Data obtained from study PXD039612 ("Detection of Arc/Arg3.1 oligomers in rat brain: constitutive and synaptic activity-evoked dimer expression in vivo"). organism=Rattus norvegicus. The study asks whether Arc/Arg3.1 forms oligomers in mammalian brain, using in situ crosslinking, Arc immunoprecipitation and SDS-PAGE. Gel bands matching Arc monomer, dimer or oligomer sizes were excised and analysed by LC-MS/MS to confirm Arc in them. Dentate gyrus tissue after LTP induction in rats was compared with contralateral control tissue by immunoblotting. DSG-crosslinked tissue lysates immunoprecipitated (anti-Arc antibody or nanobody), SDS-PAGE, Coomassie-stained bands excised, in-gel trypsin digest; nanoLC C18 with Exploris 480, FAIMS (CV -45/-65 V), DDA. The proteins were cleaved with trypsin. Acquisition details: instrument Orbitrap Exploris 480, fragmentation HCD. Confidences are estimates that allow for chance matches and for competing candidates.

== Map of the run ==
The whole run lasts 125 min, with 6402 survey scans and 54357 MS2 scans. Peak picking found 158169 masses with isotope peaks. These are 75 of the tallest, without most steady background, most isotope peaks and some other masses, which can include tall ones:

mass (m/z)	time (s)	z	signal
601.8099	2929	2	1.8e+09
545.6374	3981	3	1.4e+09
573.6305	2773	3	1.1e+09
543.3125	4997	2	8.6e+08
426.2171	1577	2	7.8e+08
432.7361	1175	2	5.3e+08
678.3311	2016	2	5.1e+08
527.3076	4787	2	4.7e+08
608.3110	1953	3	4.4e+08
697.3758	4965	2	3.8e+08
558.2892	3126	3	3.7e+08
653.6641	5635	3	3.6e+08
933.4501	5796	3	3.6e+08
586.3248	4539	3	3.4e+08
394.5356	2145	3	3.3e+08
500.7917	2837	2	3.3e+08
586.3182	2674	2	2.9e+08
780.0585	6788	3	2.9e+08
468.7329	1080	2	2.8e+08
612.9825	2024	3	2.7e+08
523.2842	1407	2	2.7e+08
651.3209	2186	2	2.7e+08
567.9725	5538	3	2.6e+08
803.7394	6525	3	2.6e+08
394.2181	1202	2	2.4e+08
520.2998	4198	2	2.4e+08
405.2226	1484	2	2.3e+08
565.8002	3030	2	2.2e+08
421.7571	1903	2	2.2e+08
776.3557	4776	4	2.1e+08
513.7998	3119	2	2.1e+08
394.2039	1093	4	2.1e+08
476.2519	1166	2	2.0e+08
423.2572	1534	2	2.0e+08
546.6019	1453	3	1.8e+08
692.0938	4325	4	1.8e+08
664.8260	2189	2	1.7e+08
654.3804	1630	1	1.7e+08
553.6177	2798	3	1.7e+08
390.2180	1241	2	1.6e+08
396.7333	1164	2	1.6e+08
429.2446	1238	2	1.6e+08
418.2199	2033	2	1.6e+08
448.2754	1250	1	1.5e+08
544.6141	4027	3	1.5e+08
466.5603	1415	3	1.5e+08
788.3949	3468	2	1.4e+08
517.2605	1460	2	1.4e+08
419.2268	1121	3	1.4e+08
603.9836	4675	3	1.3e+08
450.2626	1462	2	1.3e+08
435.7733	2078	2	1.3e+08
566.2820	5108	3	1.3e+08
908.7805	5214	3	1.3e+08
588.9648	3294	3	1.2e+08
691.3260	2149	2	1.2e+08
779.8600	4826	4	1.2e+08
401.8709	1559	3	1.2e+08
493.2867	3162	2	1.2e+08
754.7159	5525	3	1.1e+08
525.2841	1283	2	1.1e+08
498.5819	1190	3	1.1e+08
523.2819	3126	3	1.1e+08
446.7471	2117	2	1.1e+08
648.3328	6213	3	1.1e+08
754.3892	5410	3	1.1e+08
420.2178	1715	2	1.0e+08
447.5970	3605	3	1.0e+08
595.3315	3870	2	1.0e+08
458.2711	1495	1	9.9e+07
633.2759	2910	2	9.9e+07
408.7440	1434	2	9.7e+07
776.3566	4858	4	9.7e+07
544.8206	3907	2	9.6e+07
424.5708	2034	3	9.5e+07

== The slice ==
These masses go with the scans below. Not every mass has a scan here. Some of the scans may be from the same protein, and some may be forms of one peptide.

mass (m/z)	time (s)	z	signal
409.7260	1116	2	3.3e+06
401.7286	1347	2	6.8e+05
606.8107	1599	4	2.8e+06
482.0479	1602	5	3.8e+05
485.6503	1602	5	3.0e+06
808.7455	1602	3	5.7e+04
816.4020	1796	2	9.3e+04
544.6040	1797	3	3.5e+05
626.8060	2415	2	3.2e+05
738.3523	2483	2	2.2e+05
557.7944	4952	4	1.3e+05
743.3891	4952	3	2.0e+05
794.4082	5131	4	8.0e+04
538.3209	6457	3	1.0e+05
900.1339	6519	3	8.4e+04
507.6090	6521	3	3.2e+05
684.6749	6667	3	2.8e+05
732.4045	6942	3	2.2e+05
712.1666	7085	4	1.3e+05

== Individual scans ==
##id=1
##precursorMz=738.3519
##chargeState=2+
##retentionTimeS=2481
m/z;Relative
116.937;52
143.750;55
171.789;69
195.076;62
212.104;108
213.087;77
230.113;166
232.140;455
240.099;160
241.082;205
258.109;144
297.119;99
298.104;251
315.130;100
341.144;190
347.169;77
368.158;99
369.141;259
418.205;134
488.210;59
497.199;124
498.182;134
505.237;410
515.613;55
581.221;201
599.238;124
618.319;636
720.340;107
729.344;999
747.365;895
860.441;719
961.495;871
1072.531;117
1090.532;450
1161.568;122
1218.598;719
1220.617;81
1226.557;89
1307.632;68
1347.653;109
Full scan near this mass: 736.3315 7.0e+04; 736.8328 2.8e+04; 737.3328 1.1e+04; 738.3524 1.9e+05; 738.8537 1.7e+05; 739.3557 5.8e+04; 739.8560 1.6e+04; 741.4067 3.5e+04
Potential peptides:
- QEGAETLELSADGR [0.99]
Fragment matches:
230.113 → a(2)
232.140 → y(2)
240.099 → b(2)-H2O
241.082 → b(2)-NH3
258.109 → b(2)
297.119 → b(3)-H2O
298.104 → b(3)-NH3
315.130 → b(3)
347.169 → y(3)
368.158 → b(4)-H2O
369.141 → b(4)-NH3
418.205 → y(4)
488.210 → y(5)-NH3
497.199 → b(5)-H2O
498.182 → b(5)-NH3
505.237 → y(5)
599.238 → b(6)-NH3
618.319 → y(6)
729.344 → b(7)
747.365 → y(7)
860.441 → y(8)
961.495 → y(9)
1072.531 → y(10)-H2O
1090.532 → y(10)
1161.568 → y(11)
1218.598 → y(12)
1226.557 → b(12)-H2O
1347.653 → y(13)

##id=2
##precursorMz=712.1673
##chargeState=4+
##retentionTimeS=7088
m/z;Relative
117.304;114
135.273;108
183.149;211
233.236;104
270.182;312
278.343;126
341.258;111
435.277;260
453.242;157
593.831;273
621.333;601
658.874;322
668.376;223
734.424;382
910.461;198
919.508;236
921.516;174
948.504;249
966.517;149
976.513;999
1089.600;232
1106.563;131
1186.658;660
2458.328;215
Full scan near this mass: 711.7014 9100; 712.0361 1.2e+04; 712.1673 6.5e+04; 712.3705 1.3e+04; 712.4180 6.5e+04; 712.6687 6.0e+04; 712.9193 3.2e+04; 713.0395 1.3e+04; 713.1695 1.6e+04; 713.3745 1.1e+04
Potential peptides:
- VGLVSALPHLVM[Oxidation]TIIVPIGGQIADFLR [0.90]
Fragment matches:
270.182 → b(3)
435.277 → y(3)
593.831 → y(11)(2+)
621.333 → y(5)
658.874 → b(13)-H2O(2+)
734.424 → y(6)
919.508 → y(8)
921.516 → y(17)-NH3(2+)
976.513 → y(9)
1089.600 → y(10)
1186.658 → y(11)

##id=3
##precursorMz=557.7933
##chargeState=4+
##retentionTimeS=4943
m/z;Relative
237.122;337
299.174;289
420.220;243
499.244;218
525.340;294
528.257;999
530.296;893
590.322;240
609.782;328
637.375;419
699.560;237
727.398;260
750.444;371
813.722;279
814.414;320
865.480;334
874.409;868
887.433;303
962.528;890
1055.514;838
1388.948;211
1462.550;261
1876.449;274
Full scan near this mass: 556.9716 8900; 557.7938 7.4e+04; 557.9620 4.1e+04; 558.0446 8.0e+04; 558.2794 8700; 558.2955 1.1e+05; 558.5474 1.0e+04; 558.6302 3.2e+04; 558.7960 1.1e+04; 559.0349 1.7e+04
Potential peptides:
- ILQGLVEGVTYPAC[Carbamidomethyl]HGIWSK [0.90]
Fragment matches:
420.220 → y(3)
525.340 → b(5)
528.257 → y(9)(2+)
590.322 → y(5)
609.782 → y(10)(2+)
727.398 → y(6)
887.433 → y(7)
1055.514 → y(9)

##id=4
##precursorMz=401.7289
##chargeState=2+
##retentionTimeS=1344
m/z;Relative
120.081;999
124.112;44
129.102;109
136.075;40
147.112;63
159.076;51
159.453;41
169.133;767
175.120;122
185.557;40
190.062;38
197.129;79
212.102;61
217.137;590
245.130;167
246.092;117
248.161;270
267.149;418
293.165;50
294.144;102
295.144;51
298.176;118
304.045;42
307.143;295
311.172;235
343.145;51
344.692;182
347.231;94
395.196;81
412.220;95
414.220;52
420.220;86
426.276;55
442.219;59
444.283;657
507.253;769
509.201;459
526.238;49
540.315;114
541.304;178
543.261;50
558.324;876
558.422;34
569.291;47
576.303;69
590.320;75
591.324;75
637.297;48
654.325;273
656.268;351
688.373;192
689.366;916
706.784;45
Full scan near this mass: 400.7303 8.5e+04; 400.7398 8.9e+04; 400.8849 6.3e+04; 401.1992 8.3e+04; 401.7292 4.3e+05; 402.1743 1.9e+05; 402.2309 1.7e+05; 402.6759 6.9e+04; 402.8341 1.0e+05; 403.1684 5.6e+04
Potential peptides:
- LMNPVTK [0.99]
Fragment matches:
129.102 → y(1)-H2O
147.112 → y(1)
217.137 → a(2)
245.130 → b(2)
248.161 → y(2)
298.176 → internal PVT
311.172 → internal NPV
343.145 → internal MNP
347.231 → y(3)
412.220 → internal NPVT
426.276 → y(4)-H2O
444.283 → y(4)
540.315 → y(5)-H2O
541.304 → y(5)-NH3
558.324 → y(5)
689.366 → y(6)

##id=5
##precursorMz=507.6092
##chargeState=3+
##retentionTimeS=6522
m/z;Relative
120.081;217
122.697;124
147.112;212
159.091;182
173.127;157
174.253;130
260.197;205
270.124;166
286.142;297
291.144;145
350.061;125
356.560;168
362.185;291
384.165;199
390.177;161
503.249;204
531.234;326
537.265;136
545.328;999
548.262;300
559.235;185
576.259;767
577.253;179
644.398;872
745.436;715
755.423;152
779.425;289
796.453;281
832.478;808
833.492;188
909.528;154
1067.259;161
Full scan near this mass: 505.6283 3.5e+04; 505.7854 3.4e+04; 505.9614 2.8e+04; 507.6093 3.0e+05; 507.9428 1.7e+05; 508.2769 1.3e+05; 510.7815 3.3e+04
Potential peptides:
- WAGGGFLSTVGDLLK [0.99]
Fragment matches:
120.081 → imm F
147.112 → y(1)
159.091 → imm W
260.197 → y(2)
286.142 → internal GDL
545.328 → y(5)
548.262 → a(6)
576.259 → b(6)
644.398 → y(6)
745.436 → y(7)
832.478 → y(8)

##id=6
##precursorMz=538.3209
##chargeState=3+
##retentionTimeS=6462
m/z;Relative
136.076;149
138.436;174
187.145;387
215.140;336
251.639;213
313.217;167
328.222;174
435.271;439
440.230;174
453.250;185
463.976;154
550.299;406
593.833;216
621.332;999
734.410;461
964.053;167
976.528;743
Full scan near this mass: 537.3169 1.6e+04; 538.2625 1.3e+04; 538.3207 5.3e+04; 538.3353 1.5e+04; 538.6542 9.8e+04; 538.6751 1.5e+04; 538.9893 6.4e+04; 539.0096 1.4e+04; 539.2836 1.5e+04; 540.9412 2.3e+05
Against scan 2, this peptide measures about 1232.70 Da lighter. Shared peaks include that scan's y(3), y(5), y(6), y(9) and y(11)(2+).
Potential peptides:
- TIIVPIGGQIADFLR [0.99]
Fragment matches:
187.145 → a(2)
215.140 → b(2)
328.222 → b(3)
435.271 → y(3)
550.299 → y(4)
593.833 → y(11)(2+)
621.332 → y(5)
734.410 → y(6)
976.528 → y(9)

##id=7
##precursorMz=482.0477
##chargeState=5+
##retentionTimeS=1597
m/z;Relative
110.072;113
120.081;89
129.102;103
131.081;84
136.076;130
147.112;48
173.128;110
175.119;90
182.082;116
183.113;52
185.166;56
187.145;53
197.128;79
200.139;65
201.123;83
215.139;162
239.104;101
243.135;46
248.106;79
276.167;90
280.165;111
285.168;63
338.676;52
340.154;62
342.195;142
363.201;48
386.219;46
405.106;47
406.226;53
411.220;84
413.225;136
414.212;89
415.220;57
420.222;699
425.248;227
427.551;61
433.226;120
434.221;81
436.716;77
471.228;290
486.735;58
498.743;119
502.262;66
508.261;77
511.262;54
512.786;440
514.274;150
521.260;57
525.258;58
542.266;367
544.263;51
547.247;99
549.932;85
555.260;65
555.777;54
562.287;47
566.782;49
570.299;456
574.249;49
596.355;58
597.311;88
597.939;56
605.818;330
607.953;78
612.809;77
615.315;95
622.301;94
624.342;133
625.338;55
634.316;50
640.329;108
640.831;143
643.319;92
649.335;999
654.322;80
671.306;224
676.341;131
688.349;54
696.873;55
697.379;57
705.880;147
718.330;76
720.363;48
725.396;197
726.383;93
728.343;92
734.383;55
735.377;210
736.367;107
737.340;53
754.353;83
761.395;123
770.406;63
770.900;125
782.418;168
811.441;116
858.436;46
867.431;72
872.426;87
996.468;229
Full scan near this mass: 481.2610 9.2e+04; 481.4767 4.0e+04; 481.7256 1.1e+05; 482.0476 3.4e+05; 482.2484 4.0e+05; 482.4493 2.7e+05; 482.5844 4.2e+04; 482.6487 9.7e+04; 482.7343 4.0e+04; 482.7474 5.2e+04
Potential peptides:
- RQEGAET[Dehydrated]LELSADGRPVTTHTR [0.65]
- RQEGAETLE[Dehydrated]LSADGRPVTTHTR [0.20]
Fragment matches, taking the likeliest candidate:
110.072 → imm H
173.128 → internal LS-CO
175.119 → y(1)
183.113 → internal LS-H2O
197.128 → internal T[Dehydrated]L
201.123 → internal LS
215.139 → internal LE-CO
243.135 → internal LE
276.167 → y(2)
285.168 → b(2)
342.195 → y(9)(3+)
386.219 → a(3)
406.226 → y(7)(2+)
413.225 → y(3)
414.212 → b(3)
433.226 → y(12)(3+)
434.221 → b(8)(2+)
471.228 → b(4)
498.743 → b(9)(2+)
512.786 → y(9)(2+)
514.274 → y(4)
542.266 → b(5)
570.299 → y(10)(2+)
597.311 → y(5)-H2O
605.818 → y(11)(2+)
615.315 → y(5)
634.316 → b(12)(2+)
640.329 → y(12)-H2O(2+)
640.831 → y(12)-NH3(2+)
643.319 → a(6)
649.335 → y(12)(2+)
671.306 → b(6)
696.873 → y(13)-H2O(2+)
697.379 → y(13)-H2O(2+) M+1
705.880 → y(13)(2+)
754.353 → b(7)
761.395 → y(14)-H2O(2+)
770.406 → y(14)(2+)
811.441 → y(7)
867.431 → b(8)
996.468 → b(9)

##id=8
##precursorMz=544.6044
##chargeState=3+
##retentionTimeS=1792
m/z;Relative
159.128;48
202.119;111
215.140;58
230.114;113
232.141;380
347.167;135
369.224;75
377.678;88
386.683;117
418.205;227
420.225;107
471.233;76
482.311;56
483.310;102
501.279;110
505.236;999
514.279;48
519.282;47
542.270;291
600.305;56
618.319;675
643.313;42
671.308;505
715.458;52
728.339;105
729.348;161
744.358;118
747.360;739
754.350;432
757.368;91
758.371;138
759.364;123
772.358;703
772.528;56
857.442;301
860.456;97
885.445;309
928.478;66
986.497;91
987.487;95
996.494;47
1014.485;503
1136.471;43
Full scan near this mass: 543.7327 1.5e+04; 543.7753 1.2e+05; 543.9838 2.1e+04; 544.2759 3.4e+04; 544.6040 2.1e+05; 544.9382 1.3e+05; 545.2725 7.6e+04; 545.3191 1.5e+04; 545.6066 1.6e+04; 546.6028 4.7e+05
Against scan 1, the neutral mass is about 156.10 Da heavier. The peaks in common include that scan's y(2), y(3), y(4), y(5), y(6), y(7) and y(8). Moved by the same mass: that scan's b(3) to 471.233 (b(4) here), b(7) to 885.445 (b(8) here).
Potential peptides:
- RQEGAETLELSADGR [0.99]
Fragment matches:
215.140 → internal TL
232.141 → y(2)
347.167 → y(3)
377.678 → b(7)-H2O(2+)
386.683 → b(7)(2+)
418.205 → y(4)
471.233 → b(4)
505.236 → y(5)
542.270 → b(5)
600.305 → y(6)-H2O
618.319 → y(6)
643.313 → a(6)
671.308 → b(6)
729.348 → b(14)(2+)
747.360 → y(7)
754.350 → b(7)-H2O
772.358 → b(7)
857.442 → a(8)
860.456 → y(8)
885.445 → b(8)
1014.485 → b(9)

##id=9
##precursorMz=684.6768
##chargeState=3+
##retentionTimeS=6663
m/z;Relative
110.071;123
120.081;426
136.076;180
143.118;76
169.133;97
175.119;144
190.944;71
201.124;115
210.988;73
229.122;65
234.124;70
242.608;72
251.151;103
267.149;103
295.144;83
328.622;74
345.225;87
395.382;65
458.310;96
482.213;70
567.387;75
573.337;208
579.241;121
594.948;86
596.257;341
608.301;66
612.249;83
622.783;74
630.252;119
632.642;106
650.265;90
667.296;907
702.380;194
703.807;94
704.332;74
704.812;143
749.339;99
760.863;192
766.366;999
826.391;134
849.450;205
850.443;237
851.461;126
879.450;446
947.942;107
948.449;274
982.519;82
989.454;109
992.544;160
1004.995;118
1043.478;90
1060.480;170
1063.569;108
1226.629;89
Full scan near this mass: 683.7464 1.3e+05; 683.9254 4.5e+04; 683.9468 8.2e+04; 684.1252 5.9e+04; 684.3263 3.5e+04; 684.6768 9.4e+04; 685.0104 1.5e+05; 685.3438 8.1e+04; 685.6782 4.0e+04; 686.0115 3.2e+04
Potential peptides:
- FFTSM[Oxidation]PVYAIIVANFC[Carbamidomethyl]R [0.99]
Fragment matches:
120.081 → imm F
136.076 → imm Y
175.119 → y(1)
267.149 → a(2)
295.144 → b(2)
482.213 → y(3)
579.241 → y(4)-NH3
596.257 → y(4)
612.249 → b(5)-H2O
630.252 → b(5)
650.265 → y(5)-NH3
667.296 → y(5)
749.339 → y(6)-NH3
766.366 → y(6)
826.391 → b(7)
879.450 → y(7)
989.454 → b(8)
992.544 → y(8)
1060.480 → b(9)
1063.569 → y(9)
1226.629 → y(10)
Apparently also in the isolation window: LHDSISEEGHHYLIFDLVTGGELFEDIVAR, 5+, precursor 683.14. Ions: b(2) 251.151, y(3) 345.225, y(4) 458.310, y(5) 573.337, y(6) 702.380, y(7) 849.450

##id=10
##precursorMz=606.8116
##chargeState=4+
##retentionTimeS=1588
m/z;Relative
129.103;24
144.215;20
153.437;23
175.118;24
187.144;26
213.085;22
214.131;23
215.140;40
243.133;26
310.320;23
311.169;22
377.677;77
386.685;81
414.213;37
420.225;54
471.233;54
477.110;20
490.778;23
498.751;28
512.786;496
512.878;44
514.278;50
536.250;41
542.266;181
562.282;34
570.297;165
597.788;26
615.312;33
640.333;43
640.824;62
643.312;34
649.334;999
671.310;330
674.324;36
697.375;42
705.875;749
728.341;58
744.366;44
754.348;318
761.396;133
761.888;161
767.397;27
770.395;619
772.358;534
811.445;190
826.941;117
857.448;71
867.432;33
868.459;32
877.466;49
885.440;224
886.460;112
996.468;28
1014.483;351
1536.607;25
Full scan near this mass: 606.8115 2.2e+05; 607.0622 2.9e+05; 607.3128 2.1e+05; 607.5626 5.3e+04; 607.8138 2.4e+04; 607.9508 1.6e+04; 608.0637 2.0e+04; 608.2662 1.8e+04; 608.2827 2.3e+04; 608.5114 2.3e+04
Relative to scan 8, the neutral mass is about 792.43 Da heavier. Shared peaks include scan 8's b(4), b(5), b(6), b(7), b(7)(2+), b(8) and b(9).
Potential peptides:
- RQEGAETLELSADGRPVTTHTR [0.99]
Fragment matches:
175.118 → y(1)
187.144 → internal TL-CO
214.131 → internal GR
215.140 → internal TL
243.133 → internal LE
377.677 → b(7)-H2O(2+)
386.685 → b(7)(2+)
414.213 → b(3)
471.233 → b(4)
498.751 → b(9)-H2O(2+)
512.786 → y(9)(2+)
514.278 → y(4)
542.266 → b(5)
570.297 → y(10)(2+)
615.312 → y(5)
640.333 → y(12)-H2O(2+)
640.824 → y(12)-NH3(2+)
643.312 → b(12)(2+)
649.334 → y(12)(2+)
671.310 → b(6)
697.375 → y(6)-NH3
705.875 → y(13)(2+)
744.366 → a(7)
754.348 → b(7)-H2O
761.396 → y(14)-H2O(2+)
761.888 → y(14)-NH3(2+)
770.395 → y(14)(2+)
772.358 → b(7)
811.445 → y(7)
826.941 → y(15)(2+)
857.448 → a(8)
867.432 → b(8)-H2O
868.459 → y(16)-H2O(2+)
877.466 → y(16)(2+)
885.440 → b(8)
996.468 → b(9)-H2O
1014.483 → b(9)

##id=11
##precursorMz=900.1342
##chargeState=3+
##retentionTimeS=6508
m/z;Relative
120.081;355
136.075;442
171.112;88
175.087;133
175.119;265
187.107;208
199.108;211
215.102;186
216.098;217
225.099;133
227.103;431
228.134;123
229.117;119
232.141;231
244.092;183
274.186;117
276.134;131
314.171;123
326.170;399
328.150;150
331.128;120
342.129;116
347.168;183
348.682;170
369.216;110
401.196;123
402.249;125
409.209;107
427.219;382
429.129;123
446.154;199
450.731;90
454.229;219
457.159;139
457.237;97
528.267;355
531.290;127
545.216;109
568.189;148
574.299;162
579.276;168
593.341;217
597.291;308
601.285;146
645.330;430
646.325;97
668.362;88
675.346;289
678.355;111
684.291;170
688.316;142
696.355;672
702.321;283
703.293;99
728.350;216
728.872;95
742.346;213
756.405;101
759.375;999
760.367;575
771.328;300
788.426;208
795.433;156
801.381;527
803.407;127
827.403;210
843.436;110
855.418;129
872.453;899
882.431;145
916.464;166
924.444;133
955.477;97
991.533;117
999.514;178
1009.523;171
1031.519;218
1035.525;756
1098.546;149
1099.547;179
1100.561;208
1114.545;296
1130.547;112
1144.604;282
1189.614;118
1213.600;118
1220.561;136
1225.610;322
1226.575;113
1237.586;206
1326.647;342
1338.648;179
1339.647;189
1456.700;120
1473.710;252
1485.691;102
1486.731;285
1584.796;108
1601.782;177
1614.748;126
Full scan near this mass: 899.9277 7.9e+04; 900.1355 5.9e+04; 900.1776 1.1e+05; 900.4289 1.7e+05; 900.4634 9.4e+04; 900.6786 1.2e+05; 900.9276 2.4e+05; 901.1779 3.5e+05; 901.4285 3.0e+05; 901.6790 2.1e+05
Potential peptides:
- SHVGLVYSQQINEVLDQLTNLN[Deamidated]GR [0.98]
Fragment matches:
136.075 → imm Y
175.119 → y(1)
225.099 → b(2)
232.141 → y(2)
347.168 → y(3)
574.299 → y(5)
593.341 → b(6)
675.346 → y(6)
678.355 → y(12)-NH3(2+)
756.405 → b(7)
788.426 → y(7)
843.436 → b(8)
1031.519 → y(9)
1099.547 → b(10)
1144.604 → y(10)
1225.610 → b(22)-NH3(2+)
1486.731 → y(13)

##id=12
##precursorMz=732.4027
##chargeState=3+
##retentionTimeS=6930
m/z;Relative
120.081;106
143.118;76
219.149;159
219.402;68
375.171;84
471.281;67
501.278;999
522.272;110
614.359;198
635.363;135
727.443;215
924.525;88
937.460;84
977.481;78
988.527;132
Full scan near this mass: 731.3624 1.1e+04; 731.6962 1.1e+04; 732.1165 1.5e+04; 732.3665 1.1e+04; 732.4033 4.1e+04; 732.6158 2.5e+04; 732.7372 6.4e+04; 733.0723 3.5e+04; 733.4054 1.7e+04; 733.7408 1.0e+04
Potential peptides:
- VFGFAIVATSTLNM[Oxidation]LIPSAAR [0.90]
Fragment matches:
120.081 → imm F
219.149 → a(2)
375.171 → internal LNM[Oxidation]
501.278 → y(5)
522.272 → b(5)
614.359 → y(6)
635.363 → b(6)
727.443 → y(7)
924.525 → y(9)-CH4SO
988.527 → y(9)

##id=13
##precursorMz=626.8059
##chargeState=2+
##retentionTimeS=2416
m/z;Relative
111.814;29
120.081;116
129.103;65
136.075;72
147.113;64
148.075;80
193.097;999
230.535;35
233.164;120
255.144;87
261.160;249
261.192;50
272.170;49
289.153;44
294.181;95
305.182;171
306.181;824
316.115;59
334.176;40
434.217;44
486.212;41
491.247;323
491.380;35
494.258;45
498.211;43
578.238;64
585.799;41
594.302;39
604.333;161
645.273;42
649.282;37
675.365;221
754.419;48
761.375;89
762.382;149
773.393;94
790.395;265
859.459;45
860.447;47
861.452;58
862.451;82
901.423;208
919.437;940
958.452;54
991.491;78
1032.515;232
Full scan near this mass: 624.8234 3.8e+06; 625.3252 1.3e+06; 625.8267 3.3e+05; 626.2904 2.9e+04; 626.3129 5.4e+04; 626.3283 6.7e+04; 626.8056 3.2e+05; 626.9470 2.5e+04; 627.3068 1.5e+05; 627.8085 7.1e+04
Potential peptides:
- [Carbamidomethyl]-YIEDAIGESAK [0.85]
Fragment matches:
129.103 → y(1)-H2O
136.075 → imm Y
147.113 → y(1)
193.097 → a(1)
305.182 → y(3)
306.181 → a(2)
316.115 → internal EDA
334.176 → b(2)
491.247 → y(5)
604.333 → y(6)
649.282 → b(5)
675.365 → y(7)
790.395 → y(8)
901.423 → y(9)-H2O
919.437 → y(9)
1032.515 → y(10)

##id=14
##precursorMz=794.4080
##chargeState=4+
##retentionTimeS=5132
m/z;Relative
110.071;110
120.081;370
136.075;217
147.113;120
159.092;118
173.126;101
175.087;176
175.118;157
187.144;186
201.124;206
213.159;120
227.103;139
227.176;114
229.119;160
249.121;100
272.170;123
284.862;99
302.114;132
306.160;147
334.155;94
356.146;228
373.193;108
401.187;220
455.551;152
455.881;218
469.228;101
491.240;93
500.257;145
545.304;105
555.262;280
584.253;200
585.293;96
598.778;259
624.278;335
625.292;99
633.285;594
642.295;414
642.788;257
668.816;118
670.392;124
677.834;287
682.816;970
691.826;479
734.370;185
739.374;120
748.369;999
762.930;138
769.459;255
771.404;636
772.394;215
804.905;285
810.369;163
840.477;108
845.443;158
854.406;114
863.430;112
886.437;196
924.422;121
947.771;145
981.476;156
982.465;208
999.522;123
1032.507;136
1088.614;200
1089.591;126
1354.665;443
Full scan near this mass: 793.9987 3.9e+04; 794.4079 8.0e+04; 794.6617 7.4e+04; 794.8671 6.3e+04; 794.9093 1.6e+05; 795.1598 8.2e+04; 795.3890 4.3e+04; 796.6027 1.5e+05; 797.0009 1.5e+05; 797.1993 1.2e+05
Potential peptides:
- HYASHTGGAVGASSVLLVLPEELDPEAVNNK [0.90]
Fragment matches:
110.071 → imm H
136.075 → imm Y
147.113 → y(1)
201.124 → internal LD-CO
213.159 → internal VL
227.103 → internal PE
227.176 → internal LL
229.119 → internal LD
356.146 → internal PEE
469.228 → internal LPEE
491.240 → b(10)(2+)
500.257 → y(9)(2+)
545.304 → y(5)
555.262 → b(12)(2+)
598.778 → b(13)(2+)
625.292 → internal PEAVNN
633.285 → b(14)-H2O(2+)
642.295 → b(14)(2+)
668.816 → y(12)-H2O(2+)
677.834 → y(12)(2+)
682.816 → b(15)-H2O(2+)
691.826 → b(15)(2+)
734.370 → y(13)(2+)
739.374 → b(16)-H2O(2+)
748.369 → b(16)(2+)
771.404 → y(7)
804.905 → b(17)(2+)
845.443 → b(18)-H2O(2+)
886.437 → y(8)
982.465 → y(9)-NH3
999.522 → y(9)
1354.665 → y(12)

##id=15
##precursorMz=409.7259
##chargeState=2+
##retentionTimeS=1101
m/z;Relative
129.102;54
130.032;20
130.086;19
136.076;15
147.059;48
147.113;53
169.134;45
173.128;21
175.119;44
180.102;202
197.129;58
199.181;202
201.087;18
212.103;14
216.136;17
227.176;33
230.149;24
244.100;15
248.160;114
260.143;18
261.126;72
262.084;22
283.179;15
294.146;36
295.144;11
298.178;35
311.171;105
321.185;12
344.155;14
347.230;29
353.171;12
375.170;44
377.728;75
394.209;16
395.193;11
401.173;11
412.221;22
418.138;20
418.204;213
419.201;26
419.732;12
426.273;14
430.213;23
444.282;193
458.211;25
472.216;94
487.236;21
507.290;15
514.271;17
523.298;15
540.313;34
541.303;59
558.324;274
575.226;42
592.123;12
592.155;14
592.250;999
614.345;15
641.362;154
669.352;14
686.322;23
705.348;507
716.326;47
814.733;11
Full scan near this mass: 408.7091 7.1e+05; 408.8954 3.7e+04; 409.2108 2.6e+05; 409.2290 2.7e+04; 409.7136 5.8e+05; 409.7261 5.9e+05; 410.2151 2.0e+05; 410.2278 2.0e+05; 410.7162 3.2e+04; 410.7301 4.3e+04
Against scan 4, the neutral mass is about 15.99 Da heavier. Shared peaks include that scan's y(1), y(2), y(3), y(4) and y(5). Moved by the same mass: scan 4's b(2) to 261.126.
Potential peptides:
- LM[Oxidation]NPVTK [0.99]
Fragment matches:
129.102 → y(1)-H2O
130.086 → y(1)-NH3
147.113 → y(1)
197.129 → b(2)-CH4SO
230.149 → y(2)-H2O
248.160 → y(2)
261.126 → b(2)
298.178 → internal PVT
311.171 → b(3)-CH4SO
347.230 → y(3)
375.170 → b(3)
377.728 → precursor-CH4SO(2+)
412.221 → internal NPVT
426.273 → y(4)-H2O
444.282 → y(4)
472.216 → b(4)
507.290 → b(5)-CH4SO
540.313 → y(5)-H2O
541.303 → y(5)-NH3
558.324 → y(5)
641.362 → y(6)-CH4SO

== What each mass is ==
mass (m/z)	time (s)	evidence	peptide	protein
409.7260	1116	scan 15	LM[Oxidation]NPVTK	Slc17a7
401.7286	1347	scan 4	LMNPVTK	Slc17a7
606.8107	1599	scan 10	RQEGAETLELSADGRPVTTHTR	Slc17a7
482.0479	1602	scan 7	RQEGAET[Dehydrated]LELSADGRPVTTHTR (site uncertain)	Slc17a7
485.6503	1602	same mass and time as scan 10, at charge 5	RQEGAETLELSADGRPVTTHTR	Slc17a7
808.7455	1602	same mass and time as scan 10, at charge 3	RQEGAETLELSADGRPVTTHTR	Slc17a7
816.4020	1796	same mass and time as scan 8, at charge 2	RQEGAETLELSADGR	Slc17a7
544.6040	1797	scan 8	RQEGAETLELSADGR	Slc17a7
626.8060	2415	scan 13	[Carbamidomethyl]-YIEDAIGESAK	Slc17a7
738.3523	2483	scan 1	QEGAETLELSADGR	Slc17a7
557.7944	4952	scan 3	ILQGLVEGVTYPAC[Carbamidomethyl]HGIWSK	Slc17a7 (or a close relative)
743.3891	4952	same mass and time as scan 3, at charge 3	ILQGLVEGVTYPAC[Carbamidomethyl]HGIWSK	Slc17a7 (or a close relative)
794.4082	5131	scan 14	HYASHTGGAVGASSVLLVLPEELDPEAVNNK	Lactb
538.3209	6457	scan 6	TIIVPIGGQIADFLR	Slc17a7 (or a close relative)
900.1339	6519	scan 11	SHVGLVYSQQINEVLDQLTNLN[Deamidated]GR	Madd
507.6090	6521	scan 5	WAGGGFLSTVGDLLK	Lactb
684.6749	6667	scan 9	FFTSM[Oxidation]PVYAIIVANFC[Carbamidomethyl]R	Slc17a7 (or a close relative)
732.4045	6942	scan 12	VFGFAIVATSTLNM[Oxidation]LIPSAAR	Slc17a7
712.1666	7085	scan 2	VGLVSALPHLVM[Oxidation]TIIVPIGGQIADFLR	Slc17a7

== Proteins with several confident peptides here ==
- Scans 1, 2, 3, 4, 6, 7, 8, 9, 10, 12, 13 and 15: 10 peptides of Vesicular glutamate transporter 1 (Slc17a7, Q62634). These scans cover residues 26-47, 146-166, 177-196, 273-290, 298-314 and 340-366 of its 560 residues. 3 of the peptides could also come from a close relative.
- Scans 5 and 14: 2 peptides of Serine beta-lactamase-like protein LACTB, mitochondrial (Lactb, D3ZFJ6). These scans cover residues 398-412 and 484-514 of its 550 residues.